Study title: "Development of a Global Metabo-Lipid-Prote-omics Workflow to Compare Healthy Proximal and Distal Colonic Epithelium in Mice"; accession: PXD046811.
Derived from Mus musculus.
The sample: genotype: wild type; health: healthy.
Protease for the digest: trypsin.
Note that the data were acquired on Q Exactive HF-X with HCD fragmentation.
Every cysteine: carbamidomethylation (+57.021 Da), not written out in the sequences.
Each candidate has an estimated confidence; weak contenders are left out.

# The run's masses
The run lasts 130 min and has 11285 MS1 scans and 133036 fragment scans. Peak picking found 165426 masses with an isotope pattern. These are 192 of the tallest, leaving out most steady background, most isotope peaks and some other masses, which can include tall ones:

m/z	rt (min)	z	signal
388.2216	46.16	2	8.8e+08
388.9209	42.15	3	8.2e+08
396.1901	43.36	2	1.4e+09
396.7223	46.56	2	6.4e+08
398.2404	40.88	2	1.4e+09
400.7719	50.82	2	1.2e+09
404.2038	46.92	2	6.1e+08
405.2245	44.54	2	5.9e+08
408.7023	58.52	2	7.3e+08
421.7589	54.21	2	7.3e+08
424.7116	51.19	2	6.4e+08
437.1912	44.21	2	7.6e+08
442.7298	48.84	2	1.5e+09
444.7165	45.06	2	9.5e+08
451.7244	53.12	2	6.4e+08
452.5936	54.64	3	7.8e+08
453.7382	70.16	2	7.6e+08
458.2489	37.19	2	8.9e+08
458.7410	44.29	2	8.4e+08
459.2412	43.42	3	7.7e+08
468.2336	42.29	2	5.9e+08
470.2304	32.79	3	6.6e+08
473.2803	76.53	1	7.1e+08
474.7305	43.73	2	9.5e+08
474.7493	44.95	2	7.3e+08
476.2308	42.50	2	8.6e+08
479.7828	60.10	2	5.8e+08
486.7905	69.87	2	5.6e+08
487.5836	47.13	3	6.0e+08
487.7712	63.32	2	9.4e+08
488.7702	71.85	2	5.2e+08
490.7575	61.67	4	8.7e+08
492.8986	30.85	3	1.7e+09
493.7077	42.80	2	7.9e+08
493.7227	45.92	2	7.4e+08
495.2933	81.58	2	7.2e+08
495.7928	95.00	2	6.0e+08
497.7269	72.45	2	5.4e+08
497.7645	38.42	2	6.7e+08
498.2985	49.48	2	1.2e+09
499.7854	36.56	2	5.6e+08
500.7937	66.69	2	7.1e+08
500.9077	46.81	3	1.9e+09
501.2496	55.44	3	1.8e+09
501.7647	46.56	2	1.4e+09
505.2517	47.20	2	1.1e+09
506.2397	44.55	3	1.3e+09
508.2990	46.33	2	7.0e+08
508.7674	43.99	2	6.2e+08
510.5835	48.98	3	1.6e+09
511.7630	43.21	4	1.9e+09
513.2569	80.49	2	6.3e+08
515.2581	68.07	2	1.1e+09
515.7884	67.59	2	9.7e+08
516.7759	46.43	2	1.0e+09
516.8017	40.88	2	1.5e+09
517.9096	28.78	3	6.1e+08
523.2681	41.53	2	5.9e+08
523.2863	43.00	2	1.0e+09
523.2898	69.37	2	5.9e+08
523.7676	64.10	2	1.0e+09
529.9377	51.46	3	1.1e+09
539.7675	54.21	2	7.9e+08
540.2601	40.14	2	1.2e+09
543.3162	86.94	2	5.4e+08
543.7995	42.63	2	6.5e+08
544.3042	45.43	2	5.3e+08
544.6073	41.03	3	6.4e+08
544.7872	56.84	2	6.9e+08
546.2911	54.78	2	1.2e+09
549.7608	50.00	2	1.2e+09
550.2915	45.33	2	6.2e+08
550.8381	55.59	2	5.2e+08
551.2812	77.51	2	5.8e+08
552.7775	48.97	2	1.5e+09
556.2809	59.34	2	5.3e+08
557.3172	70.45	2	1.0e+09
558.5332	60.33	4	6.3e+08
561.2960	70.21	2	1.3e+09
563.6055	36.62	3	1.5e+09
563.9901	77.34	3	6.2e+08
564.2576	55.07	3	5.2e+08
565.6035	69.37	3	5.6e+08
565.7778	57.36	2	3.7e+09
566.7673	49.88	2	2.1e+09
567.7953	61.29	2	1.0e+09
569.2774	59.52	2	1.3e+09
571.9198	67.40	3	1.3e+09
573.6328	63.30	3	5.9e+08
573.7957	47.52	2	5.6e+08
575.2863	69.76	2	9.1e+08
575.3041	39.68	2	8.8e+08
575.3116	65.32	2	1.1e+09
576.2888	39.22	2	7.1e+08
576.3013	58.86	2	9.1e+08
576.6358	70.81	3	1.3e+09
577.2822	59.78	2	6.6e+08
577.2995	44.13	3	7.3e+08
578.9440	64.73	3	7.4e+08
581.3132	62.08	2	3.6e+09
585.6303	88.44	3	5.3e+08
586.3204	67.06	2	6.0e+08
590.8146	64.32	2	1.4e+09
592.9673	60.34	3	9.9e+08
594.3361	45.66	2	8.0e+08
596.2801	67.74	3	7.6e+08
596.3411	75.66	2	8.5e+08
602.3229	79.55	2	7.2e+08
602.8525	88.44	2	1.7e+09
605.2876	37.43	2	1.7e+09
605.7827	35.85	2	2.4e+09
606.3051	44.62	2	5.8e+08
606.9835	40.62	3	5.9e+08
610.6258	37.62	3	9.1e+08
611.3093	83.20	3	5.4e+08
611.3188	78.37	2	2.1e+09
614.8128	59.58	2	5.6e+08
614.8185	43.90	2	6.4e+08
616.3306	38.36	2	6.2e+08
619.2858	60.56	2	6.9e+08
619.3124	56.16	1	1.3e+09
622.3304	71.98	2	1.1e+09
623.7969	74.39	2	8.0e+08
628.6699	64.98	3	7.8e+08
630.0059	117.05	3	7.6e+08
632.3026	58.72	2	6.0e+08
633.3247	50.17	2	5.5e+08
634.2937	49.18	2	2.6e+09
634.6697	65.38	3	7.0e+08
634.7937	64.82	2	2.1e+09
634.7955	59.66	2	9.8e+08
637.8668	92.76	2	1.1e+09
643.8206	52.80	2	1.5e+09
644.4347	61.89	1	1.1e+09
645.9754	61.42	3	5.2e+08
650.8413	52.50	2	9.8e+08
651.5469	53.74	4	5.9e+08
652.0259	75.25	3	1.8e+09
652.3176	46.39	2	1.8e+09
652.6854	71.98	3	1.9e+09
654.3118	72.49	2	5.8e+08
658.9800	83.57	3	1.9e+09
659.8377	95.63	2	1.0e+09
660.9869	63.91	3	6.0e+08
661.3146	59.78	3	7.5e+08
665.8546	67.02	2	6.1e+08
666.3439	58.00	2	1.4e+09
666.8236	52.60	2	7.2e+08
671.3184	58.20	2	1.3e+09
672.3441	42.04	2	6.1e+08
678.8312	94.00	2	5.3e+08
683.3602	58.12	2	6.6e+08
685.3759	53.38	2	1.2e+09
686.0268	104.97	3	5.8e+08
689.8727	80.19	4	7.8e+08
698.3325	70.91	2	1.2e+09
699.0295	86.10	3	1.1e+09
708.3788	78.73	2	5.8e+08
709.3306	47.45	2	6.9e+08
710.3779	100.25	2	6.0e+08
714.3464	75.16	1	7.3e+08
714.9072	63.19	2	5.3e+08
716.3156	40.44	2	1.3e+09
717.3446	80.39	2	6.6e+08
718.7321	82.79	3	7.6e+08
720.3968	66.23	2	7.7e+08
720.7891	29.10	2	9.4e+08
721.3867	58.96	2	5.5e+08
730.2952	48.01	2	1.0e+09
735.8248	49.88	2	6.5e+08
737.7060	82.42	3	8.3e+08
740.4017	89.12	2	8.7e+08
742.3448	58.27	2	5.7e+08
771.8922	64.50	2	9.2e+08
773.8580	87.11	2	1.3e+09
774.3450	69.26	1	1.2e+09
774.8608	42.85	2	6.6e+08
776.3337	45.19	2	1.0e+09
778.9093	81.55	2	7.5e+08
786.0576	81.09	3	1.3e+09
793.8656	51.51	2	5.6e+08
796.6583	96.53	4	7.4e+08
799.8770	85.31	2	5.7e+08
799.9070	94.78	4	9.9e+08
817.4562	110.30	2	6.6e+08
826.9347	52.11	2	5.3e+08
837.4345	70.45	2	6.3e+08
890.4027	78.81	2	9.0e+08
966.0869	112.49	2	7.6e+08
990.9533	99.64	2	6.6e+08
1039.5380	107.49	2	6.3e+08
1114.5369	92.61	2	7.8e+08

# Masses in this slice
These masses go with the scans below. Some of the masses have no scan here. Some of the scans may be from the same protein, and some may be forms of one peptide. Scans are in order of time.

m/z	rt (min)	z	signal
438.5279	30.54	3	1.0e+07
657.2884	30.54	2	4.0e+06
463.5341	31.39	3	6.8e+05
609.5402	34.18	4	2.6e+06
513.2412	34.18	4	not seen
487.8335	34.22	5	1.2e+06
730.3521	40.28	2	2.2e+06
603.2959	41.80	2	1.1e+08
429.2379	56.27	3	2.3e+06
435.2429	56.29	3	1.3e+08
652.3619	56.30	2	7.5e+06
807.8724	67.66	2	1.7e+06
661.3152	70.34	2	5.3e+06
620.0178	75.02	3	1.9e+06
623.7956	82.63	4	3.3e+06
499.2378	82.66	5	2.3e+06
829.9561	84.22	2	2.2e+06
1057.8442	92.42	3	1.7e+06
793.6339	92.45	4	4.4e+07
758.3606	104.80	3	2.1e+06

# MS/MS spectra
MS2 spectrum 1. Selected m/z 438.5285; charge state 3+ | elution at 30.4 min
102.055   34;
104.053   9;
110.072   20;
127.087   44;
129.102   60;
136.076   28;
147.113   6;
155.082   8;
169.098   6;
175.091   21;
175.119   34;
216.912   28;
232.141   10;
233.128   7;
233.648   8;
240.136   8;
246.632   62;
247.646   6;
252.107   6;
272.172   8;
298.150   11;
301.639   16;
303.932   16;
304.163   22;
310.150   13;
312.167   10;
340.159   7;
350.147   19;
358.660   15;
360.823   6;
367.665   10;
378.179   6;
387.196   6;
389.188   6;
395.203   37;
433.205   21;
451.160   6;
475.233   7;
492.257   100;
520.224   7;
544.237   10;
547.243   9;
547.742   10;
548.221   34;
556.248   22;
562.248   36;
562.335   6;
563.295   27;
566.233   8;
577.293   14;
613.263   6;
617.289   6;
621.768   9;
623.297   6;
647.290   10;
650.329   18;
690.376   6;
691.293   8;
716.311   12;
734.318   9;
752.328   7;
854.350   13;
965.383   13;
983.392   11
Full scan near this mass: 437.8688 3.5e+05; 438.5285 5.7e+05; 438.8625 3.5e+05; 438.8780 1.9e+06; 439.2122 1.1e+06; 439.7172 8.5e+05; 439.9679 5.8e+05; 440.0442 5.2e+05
Call: AMKEYEEEER
Match confidence: 99%
From: Hsp90 co-chaperone Cdc37 (Cdc37, Q61081)
Interpreted peaks: 562.25 = y4 | 175.12 = y1 | 102.06 = imm E | 136.08 = imm Y | 304.16 = y2 | 556.25 = y8^2 | 433.21 = y3 | 175.09 = a2 | 854.35 = y6 | 965.38 = y7-H2O | 983.39 = y7 | 544.24 = y4-H2O | 547.74 = y8-NH3^2 | 367.67 = b6-H2O^2 | 621.77 = y9^2 | 104.05 = imm M | 547.24 = y8-H2O^2 | 734.32 = b6-H2O | 691.29 = y5 | 752.33 = b6 | 389.19 = MKE internal | 613.26 = y9-NH3^2

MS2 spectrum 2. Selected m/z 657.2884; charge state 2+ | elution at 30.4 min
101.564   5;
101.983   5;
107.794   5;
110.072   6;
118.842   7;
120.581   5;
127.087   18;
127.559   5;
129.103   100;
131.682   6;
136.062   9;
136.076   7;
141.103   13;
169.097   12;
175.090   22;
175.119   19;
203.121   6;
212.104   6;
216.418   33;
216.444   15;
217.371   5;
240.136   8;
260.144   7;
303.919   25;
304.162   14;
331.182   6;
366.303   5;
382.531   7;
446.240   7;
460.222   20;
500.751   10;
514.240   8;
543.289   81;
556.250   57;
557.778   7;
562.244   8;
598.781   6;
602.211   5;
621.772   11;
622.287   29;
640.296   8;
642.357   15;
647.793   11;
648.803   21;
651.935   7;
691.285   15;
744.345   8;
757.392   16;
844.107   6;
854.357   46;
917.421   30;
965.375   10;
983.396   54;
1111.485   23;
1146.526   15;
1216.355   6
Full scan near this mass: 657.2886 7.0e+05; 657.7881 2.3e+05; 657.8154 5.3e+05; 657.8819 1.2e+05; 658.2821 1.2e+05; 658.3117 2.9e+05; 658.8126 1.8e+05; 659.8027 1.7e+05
The same neutral mass as scan 1, at another charge and at about the same time. The peaks in common include scan 1's y1, y2, y4, y5, y6, y7, y8^2 and y9^2.
Call: AMKEYEEEER
Match confidence: 99%
From: Hsp90 co-chaperone Cdc37 (Cdc37, Q61081)
Interpreted peaks: 556.25 = y8^2 | 983.40 = y7 | 854.36 = y6 | 1111.49 = y8 | 175.09 = a2 | 460.22 = b4 | 175.12 = y1 | 691.29 = y5 | 304.16 = y2 | 621.77 = y9^2 | 965.38 = y7-H2O | 562.24 = y4 | 136.08 = imm Y | 331.18 = b3

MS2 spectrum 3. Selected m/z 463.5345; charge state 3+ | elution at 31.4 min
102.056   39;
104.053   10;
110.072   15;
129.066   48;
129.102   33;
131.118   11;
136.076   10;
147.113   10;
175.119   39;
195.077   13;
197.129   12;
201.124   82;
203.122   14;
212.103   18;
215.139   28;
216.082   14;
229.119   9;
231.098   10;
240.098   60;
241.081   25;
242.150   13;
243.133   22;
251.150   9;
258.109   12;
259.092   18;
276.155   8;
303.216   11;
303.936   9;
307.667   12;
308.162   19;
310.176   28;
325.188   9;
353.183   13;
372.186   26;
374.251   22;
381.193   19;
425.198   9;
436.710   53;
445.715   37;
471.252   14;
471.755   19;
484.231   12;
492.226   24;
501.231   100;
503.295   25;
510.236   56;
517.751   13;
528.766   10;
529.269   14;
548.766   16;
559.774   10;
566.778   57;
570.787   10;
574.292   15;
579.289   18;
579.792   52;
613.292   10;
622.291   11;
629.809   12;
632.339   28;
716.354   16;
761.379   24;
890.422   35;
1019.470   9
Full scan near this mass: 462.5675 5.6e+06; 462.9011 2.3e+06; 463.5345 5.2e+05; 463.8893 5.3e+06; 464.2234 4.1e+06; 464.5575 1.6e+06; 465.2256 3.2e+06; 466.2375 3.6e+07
Call: no confident match

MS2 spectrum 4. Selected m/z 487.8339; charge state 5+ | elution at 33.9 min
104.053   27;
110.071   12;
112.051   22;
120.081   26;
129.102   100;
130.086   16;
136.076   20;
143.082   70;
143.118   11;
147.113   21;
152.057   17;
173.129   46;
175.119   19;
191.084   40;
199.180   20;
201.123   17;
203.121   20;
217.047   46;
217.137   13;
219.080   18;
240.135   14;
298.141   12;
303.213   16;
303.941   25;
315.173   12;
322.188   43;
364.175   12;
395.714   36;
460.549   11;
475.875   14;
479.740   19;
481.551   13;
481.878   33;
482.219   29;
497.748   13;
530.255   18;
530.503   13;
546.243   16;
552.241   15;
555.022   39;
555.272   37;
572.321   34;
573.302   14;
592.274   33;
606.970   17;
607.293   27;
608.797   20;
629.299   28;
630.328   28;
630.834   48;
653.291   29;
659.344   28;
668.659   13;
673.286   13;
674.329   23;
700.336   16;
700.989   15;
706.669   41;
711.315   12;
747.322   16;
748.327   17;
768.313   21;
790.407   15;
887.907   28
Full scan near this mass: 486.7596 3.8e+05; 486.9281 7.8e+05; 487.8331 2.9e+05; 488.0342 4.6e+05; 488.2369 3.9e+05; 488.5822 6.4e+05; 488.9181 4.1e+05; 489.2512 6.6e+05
Call: SMVNTKPEKAEEDSEEAREQK
Match confidence: 90%
From: Hsp90 co-chaperone Cdc37 (Cdc37, Q61081)
Interpreted peaks: 129.10 = y1-H2O | 706.67 = y18^3 | 191.08 = a2 | 592.27 = y15^3 | 887.91 = y15^2 | 104.05 = imm M | 147.11 = y1 | 219.08 = b2 | 130.09 = y1-NH3 | 668.66 = y17^3

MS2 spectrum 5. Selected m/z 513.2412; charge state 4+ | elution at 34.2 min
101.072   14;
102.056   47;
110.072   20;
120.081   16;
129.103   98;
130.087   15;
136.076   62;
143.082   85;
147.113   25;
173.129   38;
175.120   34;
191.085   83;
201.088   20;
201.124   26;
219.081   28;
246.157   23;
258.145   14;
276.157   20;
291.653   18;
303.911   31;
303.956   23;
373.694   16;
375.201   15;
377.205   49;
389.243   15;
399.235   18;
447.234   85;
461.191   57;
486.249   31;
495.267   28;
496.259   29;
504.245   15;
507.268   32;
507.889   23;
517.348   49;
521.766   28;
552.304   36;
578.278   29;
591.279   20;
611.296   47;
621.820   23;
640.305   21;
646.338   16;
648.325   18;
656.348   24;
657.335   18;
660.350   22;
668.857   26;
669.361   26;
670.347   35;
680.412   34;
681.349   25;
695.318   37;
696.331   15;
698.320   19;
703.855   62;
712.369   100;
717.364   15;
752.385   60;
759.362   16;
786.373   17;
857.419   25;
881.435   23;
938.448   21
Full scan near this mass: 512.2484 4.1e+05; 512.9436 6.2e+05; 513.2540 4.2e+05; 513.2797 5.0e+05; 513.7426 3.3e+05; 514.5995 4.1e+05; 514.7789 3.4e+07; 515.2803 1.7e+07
Compared with scan 4, this peptide measures about 385.20 Da lighter. The peaks in common include that scan's b2. Moved by the same mass, divided by the ion's charge: scan 4's y15^2 to 695.32 (y12^2 here), y18^3 to 578.28 (y15^3 here).
Call: SMVNTKPEKAEEDSEEAR
Match confidence: 99%
From: Hsp90 co-chaperone Cdc37 (Cdc37, Q61081)
Interpreted peaks: 191.09 = a2 | 611.30 = y16^3 | 102.06 = imm E | 695.32 = y12^2 | 175.12 = y1 | 578.28 = y15^3 | 219.08 = b2 | 246.16 = y2 | 591.28 = y5 | 759.36 = y13^2 | 375.20 = y3 | 504.25 = y4
Apparently also in the isolation window: KAAQNSGEAEYIEK (3+), giving 147.11 = y1 | 276.16 = y2 | 389.24 = y3 | 399.24 = b4 | 552.30 = y4 | 657.34 = b7 | 681.35 = y5 | 752.39 = y6 | 857.42 = b9 | 881.44 = y7 | 938.45 = y8

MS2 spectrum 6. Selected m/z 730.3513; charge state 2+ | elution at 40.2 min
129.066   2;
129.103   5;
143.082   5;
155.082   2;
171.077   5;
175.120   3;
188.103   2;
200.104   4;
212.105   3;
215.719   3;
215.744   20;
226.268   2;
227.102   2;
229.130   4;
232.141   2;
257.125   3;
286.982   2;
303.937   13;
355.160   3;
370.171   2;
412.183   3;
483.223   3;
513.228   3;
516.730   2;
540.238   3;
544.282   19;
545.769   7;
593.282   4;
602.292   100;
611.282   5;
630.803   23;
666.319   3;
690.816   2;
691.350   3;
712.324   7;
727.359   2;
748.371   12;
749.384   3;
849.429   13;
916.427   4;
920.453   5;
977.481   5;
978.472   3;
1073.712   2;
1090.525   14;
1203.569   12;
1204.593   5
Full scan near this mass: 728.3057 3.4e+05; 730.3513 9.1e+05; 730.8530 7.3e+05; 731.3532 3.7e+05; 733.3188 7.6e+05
Call: MHRDATDSSGARR
Match confidence: 35%
From: Sorting nexin 25 (Snx25, E9Q1K0), if the peptide is right
Interpreted peaks: 849.43 = y8 | 748.37 = y7 | 712.32 = b6 | 611.28 = b5 | 920.45 = y9 | 175.12 = y1 | 540.24 = b4

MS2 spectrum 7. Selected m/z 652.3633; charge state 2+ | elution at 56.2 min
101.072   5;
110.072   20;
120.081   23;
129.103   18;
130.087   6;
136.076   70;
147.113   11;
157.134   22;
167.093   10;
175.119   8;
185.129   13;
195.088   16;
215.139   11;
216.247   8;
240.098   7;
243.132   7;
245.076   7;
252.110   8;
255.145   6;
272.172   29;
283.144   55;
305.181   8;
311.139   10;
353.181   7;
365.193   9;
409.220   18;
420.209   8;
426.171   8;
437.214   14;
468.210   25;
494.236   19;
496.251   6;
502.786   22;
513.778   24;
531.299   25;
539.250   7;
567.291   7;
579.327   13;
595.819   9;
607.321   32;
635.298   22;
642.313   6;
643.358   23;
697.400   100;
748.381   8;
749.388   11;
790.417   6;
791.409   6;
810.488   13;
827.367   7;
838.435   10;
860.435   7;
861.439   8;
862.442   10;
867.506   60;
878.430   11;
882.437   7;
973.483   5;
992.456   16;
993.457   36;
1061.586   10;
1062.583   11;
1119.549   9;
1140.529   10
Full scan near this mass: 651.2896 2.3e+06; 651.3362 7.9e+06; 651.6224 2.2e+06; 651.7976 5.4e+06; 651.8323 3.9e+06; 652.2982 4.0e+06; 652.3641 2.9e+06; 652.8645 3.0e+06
Call: LEGHGLPTNLPR
Match confidence: 99%
From: EH domain-containing protein 2 (Ehd2, Q8BH64)
Interpreted peaks: 697.40 = y6 | 867.51 = y8 | 607.32 = b6 | 272.17 = y2 | 531.30 = y10^2 | 643.36 = parent-H2O^2 | 502.79 = y9^2 | 110.07 = imm H | 494.24 = b5 | 409.22 = a4 | 437.21 = b4 | 579.33 = a6 | 810.49 = y7 | 1062.58 = y10+i | 215.14 = a2 | 1061.59 = y10 | 595.82 = y11^2 | 365.19 = GHGL internal | 175.12 = y1 | 252.11 = GHG internal | 243.13 = b2 | 255.15 = y2-NH3

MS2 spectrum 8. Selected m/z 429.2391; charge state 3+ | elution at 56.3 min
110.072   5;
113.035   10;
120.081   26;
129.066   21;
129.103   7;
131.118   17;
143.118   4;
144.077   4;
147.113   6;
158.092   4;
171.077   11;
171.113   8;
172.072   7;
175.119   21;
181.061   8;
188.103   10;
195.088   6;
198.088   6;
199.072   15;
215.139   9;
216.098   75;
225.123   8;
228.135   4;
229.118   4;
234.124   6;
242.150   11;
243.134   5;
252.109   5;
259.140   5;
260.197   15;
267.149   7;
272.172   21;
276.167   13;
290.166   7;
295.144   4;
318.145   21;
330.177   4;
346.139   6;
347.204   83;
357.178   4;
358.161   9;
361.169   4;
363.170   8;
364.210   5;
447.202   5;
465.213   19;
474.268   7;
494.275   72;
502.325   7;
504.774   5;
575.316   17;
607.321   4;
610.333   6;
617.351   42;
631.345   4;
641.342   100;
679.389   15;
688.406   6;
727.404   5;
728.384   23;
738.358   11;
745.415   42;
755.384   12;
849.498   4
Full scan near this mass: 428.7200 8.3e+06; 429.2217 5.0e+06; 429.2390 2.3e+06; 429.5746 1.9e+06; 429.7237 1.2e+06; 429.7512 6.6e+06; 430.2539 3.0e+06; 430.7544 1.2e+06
Call: LEGHGLPT[Dehydrated]NLPR
Match confidence: 35%
From: EH domain-containing protein 2 (Ehd2, Q8BH64), if the peptide is right
Interpreted peaks: 272.17 = y2 | 175.12 = y1 | 679.39 = y6 | 215.14 = a2 | 225.12 = b2-H2O | 110.07 = imm H | 243.13 = b2 | 607.32 = b6 | 849.50 = y8 | 158.09 = y1-NH3

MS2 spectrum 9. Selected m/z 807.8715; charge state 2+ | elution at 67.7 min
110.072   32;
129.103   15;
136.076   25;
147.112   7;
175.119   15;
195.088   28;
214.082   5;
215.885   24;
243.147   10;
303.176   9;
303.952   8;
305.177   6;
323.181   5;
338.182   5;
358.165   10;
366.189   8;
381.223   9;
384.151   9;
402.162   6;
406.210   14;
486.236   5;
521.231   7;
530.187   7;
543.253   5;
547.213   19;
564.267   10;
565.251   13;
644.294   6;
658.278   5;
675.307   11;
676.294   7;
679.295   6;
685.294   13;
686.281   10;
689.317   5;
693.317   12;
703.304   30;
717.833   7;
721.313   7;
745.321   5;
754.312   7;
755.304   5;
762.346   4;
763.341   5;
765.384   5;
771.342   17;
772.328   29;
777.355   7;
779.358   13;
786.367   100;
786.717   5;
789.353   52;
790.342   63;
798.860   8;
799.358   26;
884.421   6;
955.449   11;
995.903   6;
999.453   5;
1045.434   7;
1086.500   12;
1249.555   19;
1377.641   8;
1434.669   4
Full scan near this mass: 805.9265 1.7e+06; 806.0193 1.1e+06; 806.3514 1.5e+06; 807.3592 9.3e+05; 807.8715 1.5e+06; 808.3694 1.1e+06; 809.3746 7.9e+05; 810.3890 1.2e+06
Call: no reliable match

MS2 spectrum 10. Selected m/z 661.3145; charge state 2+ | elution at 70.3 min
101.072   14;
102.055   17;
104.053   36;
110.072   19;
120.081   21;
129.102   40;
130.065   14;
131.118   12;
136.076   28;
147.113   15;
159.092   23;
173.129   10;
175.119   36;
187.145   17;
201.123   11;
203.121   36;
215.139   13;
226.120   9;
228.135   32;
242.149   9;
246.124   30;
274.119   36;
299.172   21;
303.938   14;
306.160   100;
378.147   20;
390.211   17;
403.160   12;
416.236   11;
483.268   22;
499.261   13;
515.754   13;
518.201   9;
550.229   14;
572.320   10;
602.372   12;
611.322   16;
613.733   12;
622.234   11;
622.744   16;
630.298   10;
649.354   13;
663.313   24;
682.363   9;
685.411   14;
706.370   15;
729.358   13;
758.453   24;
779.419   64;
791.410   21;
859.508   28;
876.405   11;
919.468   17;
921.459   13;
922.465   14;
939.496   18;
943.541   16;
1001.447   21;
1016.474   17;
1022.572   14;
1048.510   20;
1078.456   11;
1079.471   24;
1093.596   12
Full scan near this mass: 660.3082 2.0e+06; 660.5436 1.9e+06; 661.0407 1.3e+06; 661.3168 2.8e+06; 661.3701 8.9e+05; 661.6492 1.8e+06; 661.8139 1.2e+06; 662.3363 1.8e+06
Call: SWEQKLEDMR
Match confidence: 99%
From: Hsp90 co-chaperone Cdc37 (Cdc37, Q61081)
Interpreted peaks: 306.16 = y2 | 175.12 = y1 | 274.12 = b2 | 104.05 = imm M | 246.12 = a2 | 663.31 = y5 | 159.09 = imm W | 791.41 = y6 | 1048.51 = y8 | 1016.47 = b8 | 102.06 = imm E | 919.47 = y7 | 101.07 = imm Q | 550.23 = y4 | 515.75 = y8-H2O^2 | 403.16 = b3

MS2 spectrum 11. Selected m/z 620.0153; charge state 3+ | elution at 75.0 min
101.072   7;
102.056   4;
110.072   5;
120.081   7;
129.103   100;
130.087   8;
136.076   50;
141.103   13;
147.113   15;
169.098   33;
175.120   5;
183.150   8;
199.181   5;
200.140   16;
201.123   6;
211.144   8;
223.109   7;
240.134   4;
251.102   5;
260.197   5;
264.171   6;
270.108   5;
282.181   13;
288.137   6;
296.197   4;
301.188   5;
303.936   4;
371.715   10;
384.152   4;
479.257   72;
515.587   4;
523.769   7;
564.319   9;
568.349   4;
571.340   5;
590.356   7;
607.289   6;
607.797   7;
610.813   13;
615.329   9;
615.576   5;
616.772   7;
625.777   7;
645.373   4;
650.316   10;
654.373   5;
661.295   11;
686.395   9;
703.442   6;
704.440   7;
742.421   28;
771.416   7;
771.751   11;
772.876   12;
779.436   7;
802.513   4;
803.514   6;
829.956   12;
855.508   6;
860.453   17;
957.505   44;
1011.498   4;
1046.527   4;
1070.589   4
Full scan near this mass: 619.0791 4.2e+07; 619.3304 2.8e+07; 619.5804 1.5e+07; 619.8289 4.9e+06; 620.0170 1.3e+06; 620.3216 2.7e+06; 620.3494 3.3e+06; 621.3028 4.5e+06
Call: AKTWMVGTKLPNSVLGR
Match confidence: 90%
From: EH domain-containing protein 2 (Ehd2, Q8BH64)
Interpreted peaks: 742.42 = y7 | 200.14 = b2 | 829.96 = y15^2 | 371.72 = y7^2 | 686.40 = y13^2 | 779.44 = y14^2 | 855.51 = y8 | 301.19 = b3 | 175.12 = y1 | 571.34 = y11^2 | 645.37 = y6

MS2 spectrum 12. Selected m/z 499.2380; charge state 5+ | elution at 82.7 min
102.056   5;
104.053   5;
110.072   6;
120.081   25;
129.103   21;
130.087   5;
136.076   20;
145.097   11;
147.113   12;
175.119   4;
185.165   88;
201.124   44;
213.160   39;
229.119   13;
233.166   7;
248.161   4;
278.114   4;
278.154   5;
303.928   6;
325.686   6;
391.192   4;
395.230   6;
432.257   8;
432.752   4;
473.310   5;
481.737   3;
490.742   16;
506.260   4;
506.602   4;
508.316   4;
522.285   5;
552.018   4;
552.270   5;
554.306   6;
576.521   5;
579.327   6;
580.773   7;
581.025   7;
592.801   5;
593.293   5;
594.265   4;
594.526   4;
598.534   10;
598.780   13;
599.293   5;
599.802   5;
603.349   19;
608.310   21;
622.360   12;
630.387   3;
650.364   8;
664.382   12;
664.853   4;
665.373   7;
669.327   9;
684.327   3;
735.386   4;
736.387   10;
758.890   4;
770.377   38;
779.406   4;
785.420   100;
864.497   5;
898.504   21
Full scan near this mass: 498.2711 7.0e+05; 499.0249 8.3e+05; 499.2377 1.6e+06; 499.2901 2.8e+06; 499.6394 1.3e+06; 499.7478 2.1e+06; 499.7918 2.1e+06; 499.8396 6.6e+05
Call: TADHQYMEGFKYELEAFKER
Match confidence: 90%
From: Hsp90 co-chaperone Cdc37 (Cdc37, Q61081)
Interpreted peaks: 120.08 = imm F | 136.08 = imm Y | 145.10 = a2 | 650.36 = y5 | 432.26 = y3 | 579.33 = y4 | 325.69 = y5^2 | 110.07 = imm H | 102.06 = imm E | 592.80 = y9^2 | 104.05 = imm M | 175.12 = y1 | 779.41 = y6 | 506.26 = y12^3 | 758.89 = y12^2

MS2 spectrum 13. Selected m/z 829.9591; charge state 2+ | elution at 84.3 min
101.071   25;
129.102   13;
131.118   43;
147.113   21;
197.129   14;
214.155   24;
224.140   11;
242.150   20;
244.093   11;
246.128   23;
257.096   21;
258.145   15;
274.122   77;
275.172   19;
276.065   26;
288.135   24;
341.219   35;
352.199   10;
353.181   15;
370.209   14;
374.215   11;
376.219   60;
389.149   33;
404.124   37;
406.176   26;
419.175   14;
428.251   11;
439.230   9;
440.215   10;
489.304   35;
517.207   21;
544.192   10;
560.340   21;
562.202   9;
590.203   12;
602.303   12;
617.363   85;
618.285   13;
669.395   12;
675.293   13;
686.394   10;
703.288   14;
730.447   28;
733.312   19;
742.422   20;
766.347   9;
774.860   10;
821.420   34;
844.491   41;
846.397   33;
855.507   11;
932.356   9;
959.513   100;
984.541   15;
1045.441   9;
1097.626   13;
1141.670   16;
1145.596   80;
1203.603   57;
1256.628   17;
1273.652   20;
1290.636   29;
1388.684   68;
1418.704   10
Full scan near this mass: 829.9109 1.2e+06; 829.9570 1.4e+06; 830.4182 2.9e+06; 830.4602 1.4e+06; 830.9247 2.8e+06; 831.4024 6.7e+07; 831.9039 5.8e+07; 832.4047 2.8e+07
Compared with scan 11, this peptide measures about 199.12 Da lighter. Recurring here: that scan's y7, y8 and y13^2.
Call: TWMVGTKLPNSVLGR
Match confidence: 90%
From: EH domain-containing protein 2 (Ehd2, Q8BH64)
Interpreted peaks: 288.14 = b2 | 742.42 = y7 | 1141.67 = y11 | 419.18 = b3 | 855.51 = y8 | 686.39 = y13^2

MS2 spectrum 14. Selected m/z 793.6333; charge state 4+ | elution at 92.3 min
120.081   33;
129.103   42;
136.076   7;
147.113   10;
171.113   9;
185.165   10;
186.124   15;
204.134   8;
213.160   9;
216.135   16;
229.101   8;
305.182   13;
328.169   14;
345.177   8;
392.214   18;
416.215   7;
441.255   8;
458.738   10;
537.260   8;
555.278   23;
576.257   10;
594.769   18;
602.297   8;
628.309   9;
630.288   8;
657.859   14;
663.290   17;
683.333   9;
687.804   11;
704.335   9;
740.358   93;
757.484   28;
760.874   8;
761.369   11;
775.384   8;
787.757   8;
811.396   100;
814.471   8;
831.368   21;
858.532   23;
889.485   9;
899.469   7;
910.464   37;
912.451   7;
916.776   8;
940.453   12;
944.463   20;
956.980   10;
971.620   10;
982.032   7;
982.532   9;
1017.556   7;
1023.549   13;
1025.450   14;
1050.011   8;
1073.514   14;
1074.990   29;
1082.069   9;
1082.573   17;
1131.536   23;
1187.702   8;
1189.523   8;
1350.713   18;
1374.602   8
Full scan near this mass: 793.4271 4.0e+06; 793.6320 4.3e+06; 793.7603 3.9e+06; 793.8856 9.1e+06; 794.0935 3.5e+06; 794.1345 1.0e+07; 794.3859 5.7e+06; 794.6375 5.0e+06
Call: FGSFHSPALEDADFDGKPMVLVAGQYSTGK
Match confidence: 99%
From: EH domain-containing protein 2 (Ehd2, Q8BH64)
Interpreted peaks: 811.40 = y8 | 740.36 = y7 | 129.10 = y1-H2O | 910.46 = y9 | 120.08 = imm F | 1074.99 = b20^2 | 555.28 = y5 | 1131.54 = b21^2 | 944.46 = b9 | 392.21 = y4 | 1350.71 = y13 | 594.77 = b11^2 | 663.29 = b6 | 186.12 = y2-H2O | 1073.51 = b10 | 1025.45 = b19^2 | 328.17 = PMV internal | 1023.55 = y10 | 305.18 = y3 | 687.80 = b13^2 | 956.98 = y18^2 | 147.11 = y1 | 185.17 = VL-CO internal | 576.26 = b5 | 683.33 = y6 | 213.16 = VL internal | 171.11 = VA internal | 537.26 = b10^2 | 1374.60 = b13 | 229.10 = PM internal | 1050.01 = y20^2 | 204.13 = y2 | 441.26 = PMVL internal | 630.29 = b12^2 | 899.47 = y17^2 | 136.08 = imm Y
Apparently also in the isolation window: SKEAWDAGKFASEITPITISVK (3+), giving 216.14 = b2 | 345.18 = b3 | 416.22 = b4 | 602.30 = b5 | 757.48 = y7 | 858.53 = y8 | 971.62 = y9

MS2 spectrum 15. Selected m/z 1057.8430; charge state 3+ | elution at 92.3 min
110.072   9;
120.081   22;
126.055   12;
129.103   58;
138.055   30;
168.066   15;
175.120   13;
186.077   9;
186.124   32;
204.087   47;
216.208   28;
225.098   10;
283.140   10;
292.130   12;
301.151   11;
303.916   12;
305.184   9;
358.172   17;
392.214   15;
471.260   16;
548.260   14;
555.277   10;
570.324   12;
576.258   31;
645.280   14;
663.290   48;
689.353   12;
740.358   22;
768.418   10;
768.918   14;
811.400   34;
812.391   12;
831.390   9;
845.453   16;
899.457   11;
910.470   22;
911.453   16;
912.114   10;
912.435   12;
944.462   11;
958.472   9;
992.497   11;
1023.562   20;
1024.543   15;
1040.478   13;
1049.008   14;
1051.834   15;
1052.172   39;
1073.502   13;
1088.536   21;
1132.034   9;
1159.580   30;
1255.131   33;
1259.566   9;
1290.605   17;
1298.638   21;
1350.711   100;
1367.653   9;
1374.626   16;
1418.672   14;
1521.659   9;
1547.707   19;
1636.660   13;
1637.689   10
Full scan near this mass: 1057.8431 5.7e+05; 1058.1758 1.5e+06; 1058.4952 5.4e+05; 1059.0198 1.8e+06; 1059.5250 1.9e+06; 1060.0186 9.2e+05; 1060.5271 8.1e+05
The same neutral mass as scan 14, in a different charge state and at about the same time. The peaks in common include scan 14's y4, y5, y7, y8, y9, y10, y13 and y17^2.
Call: FGSFHSPALEDADFDGKPMVLVAGQYSTGK
Match confidence: 99%
From: EH domain-containing protein 2 (Ehd2, Q8BH64)
Interpreted peaks: 1350.71 = y13 | 129.10 = y1-H2O | 663.29 = b6 | 1052.17 = parent-NH3^3 | 811.40 = y8 | 1255.13 = y24^2 | 186.12 = y2-H2O | 576.26 = b5 | 740.36 = y7 | 120.08 = imm F | 910.47 = y9 | 1298.64 = y25^2 | 1023.56 = y10 | 1051.83 = parent-H2O^3 | 392.21 = y4 | 768.92 = y15^2+i | 548.26 = a5 | 645.28 = b6-H2O | 1073.50 = b10 | 292.13 = b3 | 899.46 = y17^2 | 301.15 = DGK internal | 992.50 = y19^2 | 944.46 = b9 | 555.28 = y5 | 225.10 = HS internal | 768.42 = y15^2 | 110.07 = imm H | 305.18 = y3 | 1259.57 = b12 | 831.39 = b8 | 1521.66 = b14

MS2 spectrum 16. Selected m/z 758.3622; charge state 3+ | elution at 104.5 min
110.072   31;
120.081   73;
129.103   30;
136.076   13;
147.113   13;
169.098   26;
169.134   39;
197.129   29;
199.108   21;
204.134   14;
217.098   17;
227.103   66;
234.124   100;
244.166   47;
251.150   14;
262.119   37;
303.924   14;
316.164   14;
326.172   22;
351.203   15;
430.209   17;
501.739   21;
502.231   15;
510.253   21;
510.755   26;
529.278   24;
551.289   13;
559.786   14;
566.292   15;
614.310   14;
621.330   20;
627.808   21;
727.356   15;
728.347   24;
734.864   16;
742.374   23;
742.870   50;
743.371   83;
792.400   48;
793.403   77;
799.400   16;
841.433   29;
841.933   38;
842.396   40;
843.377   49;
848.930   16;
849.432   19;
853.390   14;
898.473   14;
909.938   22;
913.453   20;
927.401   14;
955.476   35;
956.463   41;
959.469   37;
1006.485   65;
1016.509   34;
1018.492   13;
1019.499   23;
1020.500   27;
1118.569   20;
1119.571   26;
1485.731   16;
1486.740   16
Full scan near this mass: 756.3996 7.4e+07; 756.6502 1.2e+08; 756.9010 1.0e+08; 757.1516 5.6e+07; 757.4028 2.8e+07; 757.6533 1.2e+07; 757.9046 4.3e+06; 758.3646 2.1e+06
Call: NFGEEVDDGNLKELFSQFGK
Match confidence: 90%
From: Polyadenylate-binding protein (Pabpc4, Q6PHQ9)
Interpreted peaks: 234.12 = a2 | 120.08 = imm F | 1006.49 = y18^2 | 262.12 = b2 | 129.10 = y1-H2O | 913.45 = y16^2 | 849.43 = y15^2+i | 799.40 = y14^2 | 848.93 = y15^2 | 351.20 = y3 | 566.29 = y5 | 204.13 = y2 | 147.11 = y1

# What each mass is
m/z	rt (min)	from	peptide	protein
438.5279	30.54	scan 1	AMKEYEEEER	Cdc37
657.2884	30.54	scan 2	AMKEYEEEER	Cdc37
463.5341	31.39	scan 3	unlabelled	-
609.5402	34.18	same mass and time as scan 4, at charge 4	SMVNTKPEKAEEDSEEAREQK	Cdc37
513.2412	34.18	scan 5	SMVNTKPEKAEEDSEEAR	Cdc37
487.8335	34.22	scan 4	SMVNTKPEKAEEDSEEAREQK	Cdc37
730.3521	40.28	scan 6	MHRDATDSSGARR (only a guess)	Snx25, if the peptide is right
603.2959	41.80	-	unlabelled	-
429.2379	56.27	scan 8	LEGHGLPT[Dehydrated]NLPR (only a guess)	Ehd2, if the peptide is right
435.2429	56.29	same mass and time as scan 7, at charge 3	LEGHGLPTNLPR	Ehd2
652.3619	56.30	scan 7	LEGHGLPTNLPR	Ehd2
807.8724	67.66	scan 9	unlabelled	-
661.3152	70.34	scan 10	SWEQKLEDMR	Cdc37
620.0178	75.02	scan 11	AKTWMVGTKLPNSVLGR	Ehd2
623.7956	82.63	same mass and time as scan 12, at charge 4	TADHQYMEGFKYELEAFKER	Cdc37
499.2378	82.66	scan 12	TADHQYMEGFKYELEAFKER	Cdc37
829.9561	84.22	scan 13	TWMVGTKLPNSVLGR	Ehd2
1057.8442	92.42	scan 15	FGSFHSPALEDADFDGKPMVLVAGQYSTGK	Ehd2
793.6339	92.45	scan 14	FGSFHSPALEDADFDGKPMVLVAGQYSTGK	Ehd2
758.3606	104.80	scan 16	NFGEEVDDGNLKELFSQFGK	Pabpc4

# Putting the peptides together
- Scans 1, 2, 4, 5, 10 and 12: 5 peptides of Hsp90 co-chaperone Cdc37 (Cdc37, Q61081). These scans cover residues 98-107, 128-148, 244-263 and 275-284 of its 379 residues.
- Scans 7, 11, 13, 14 and 15: 4 peptides of EH domain-containing protein 2 (Ehd2, Q8BH64). These scans cover residues 42-71, 472-488 and 517-528 of its 543 residues. Scan 8 may belong here too.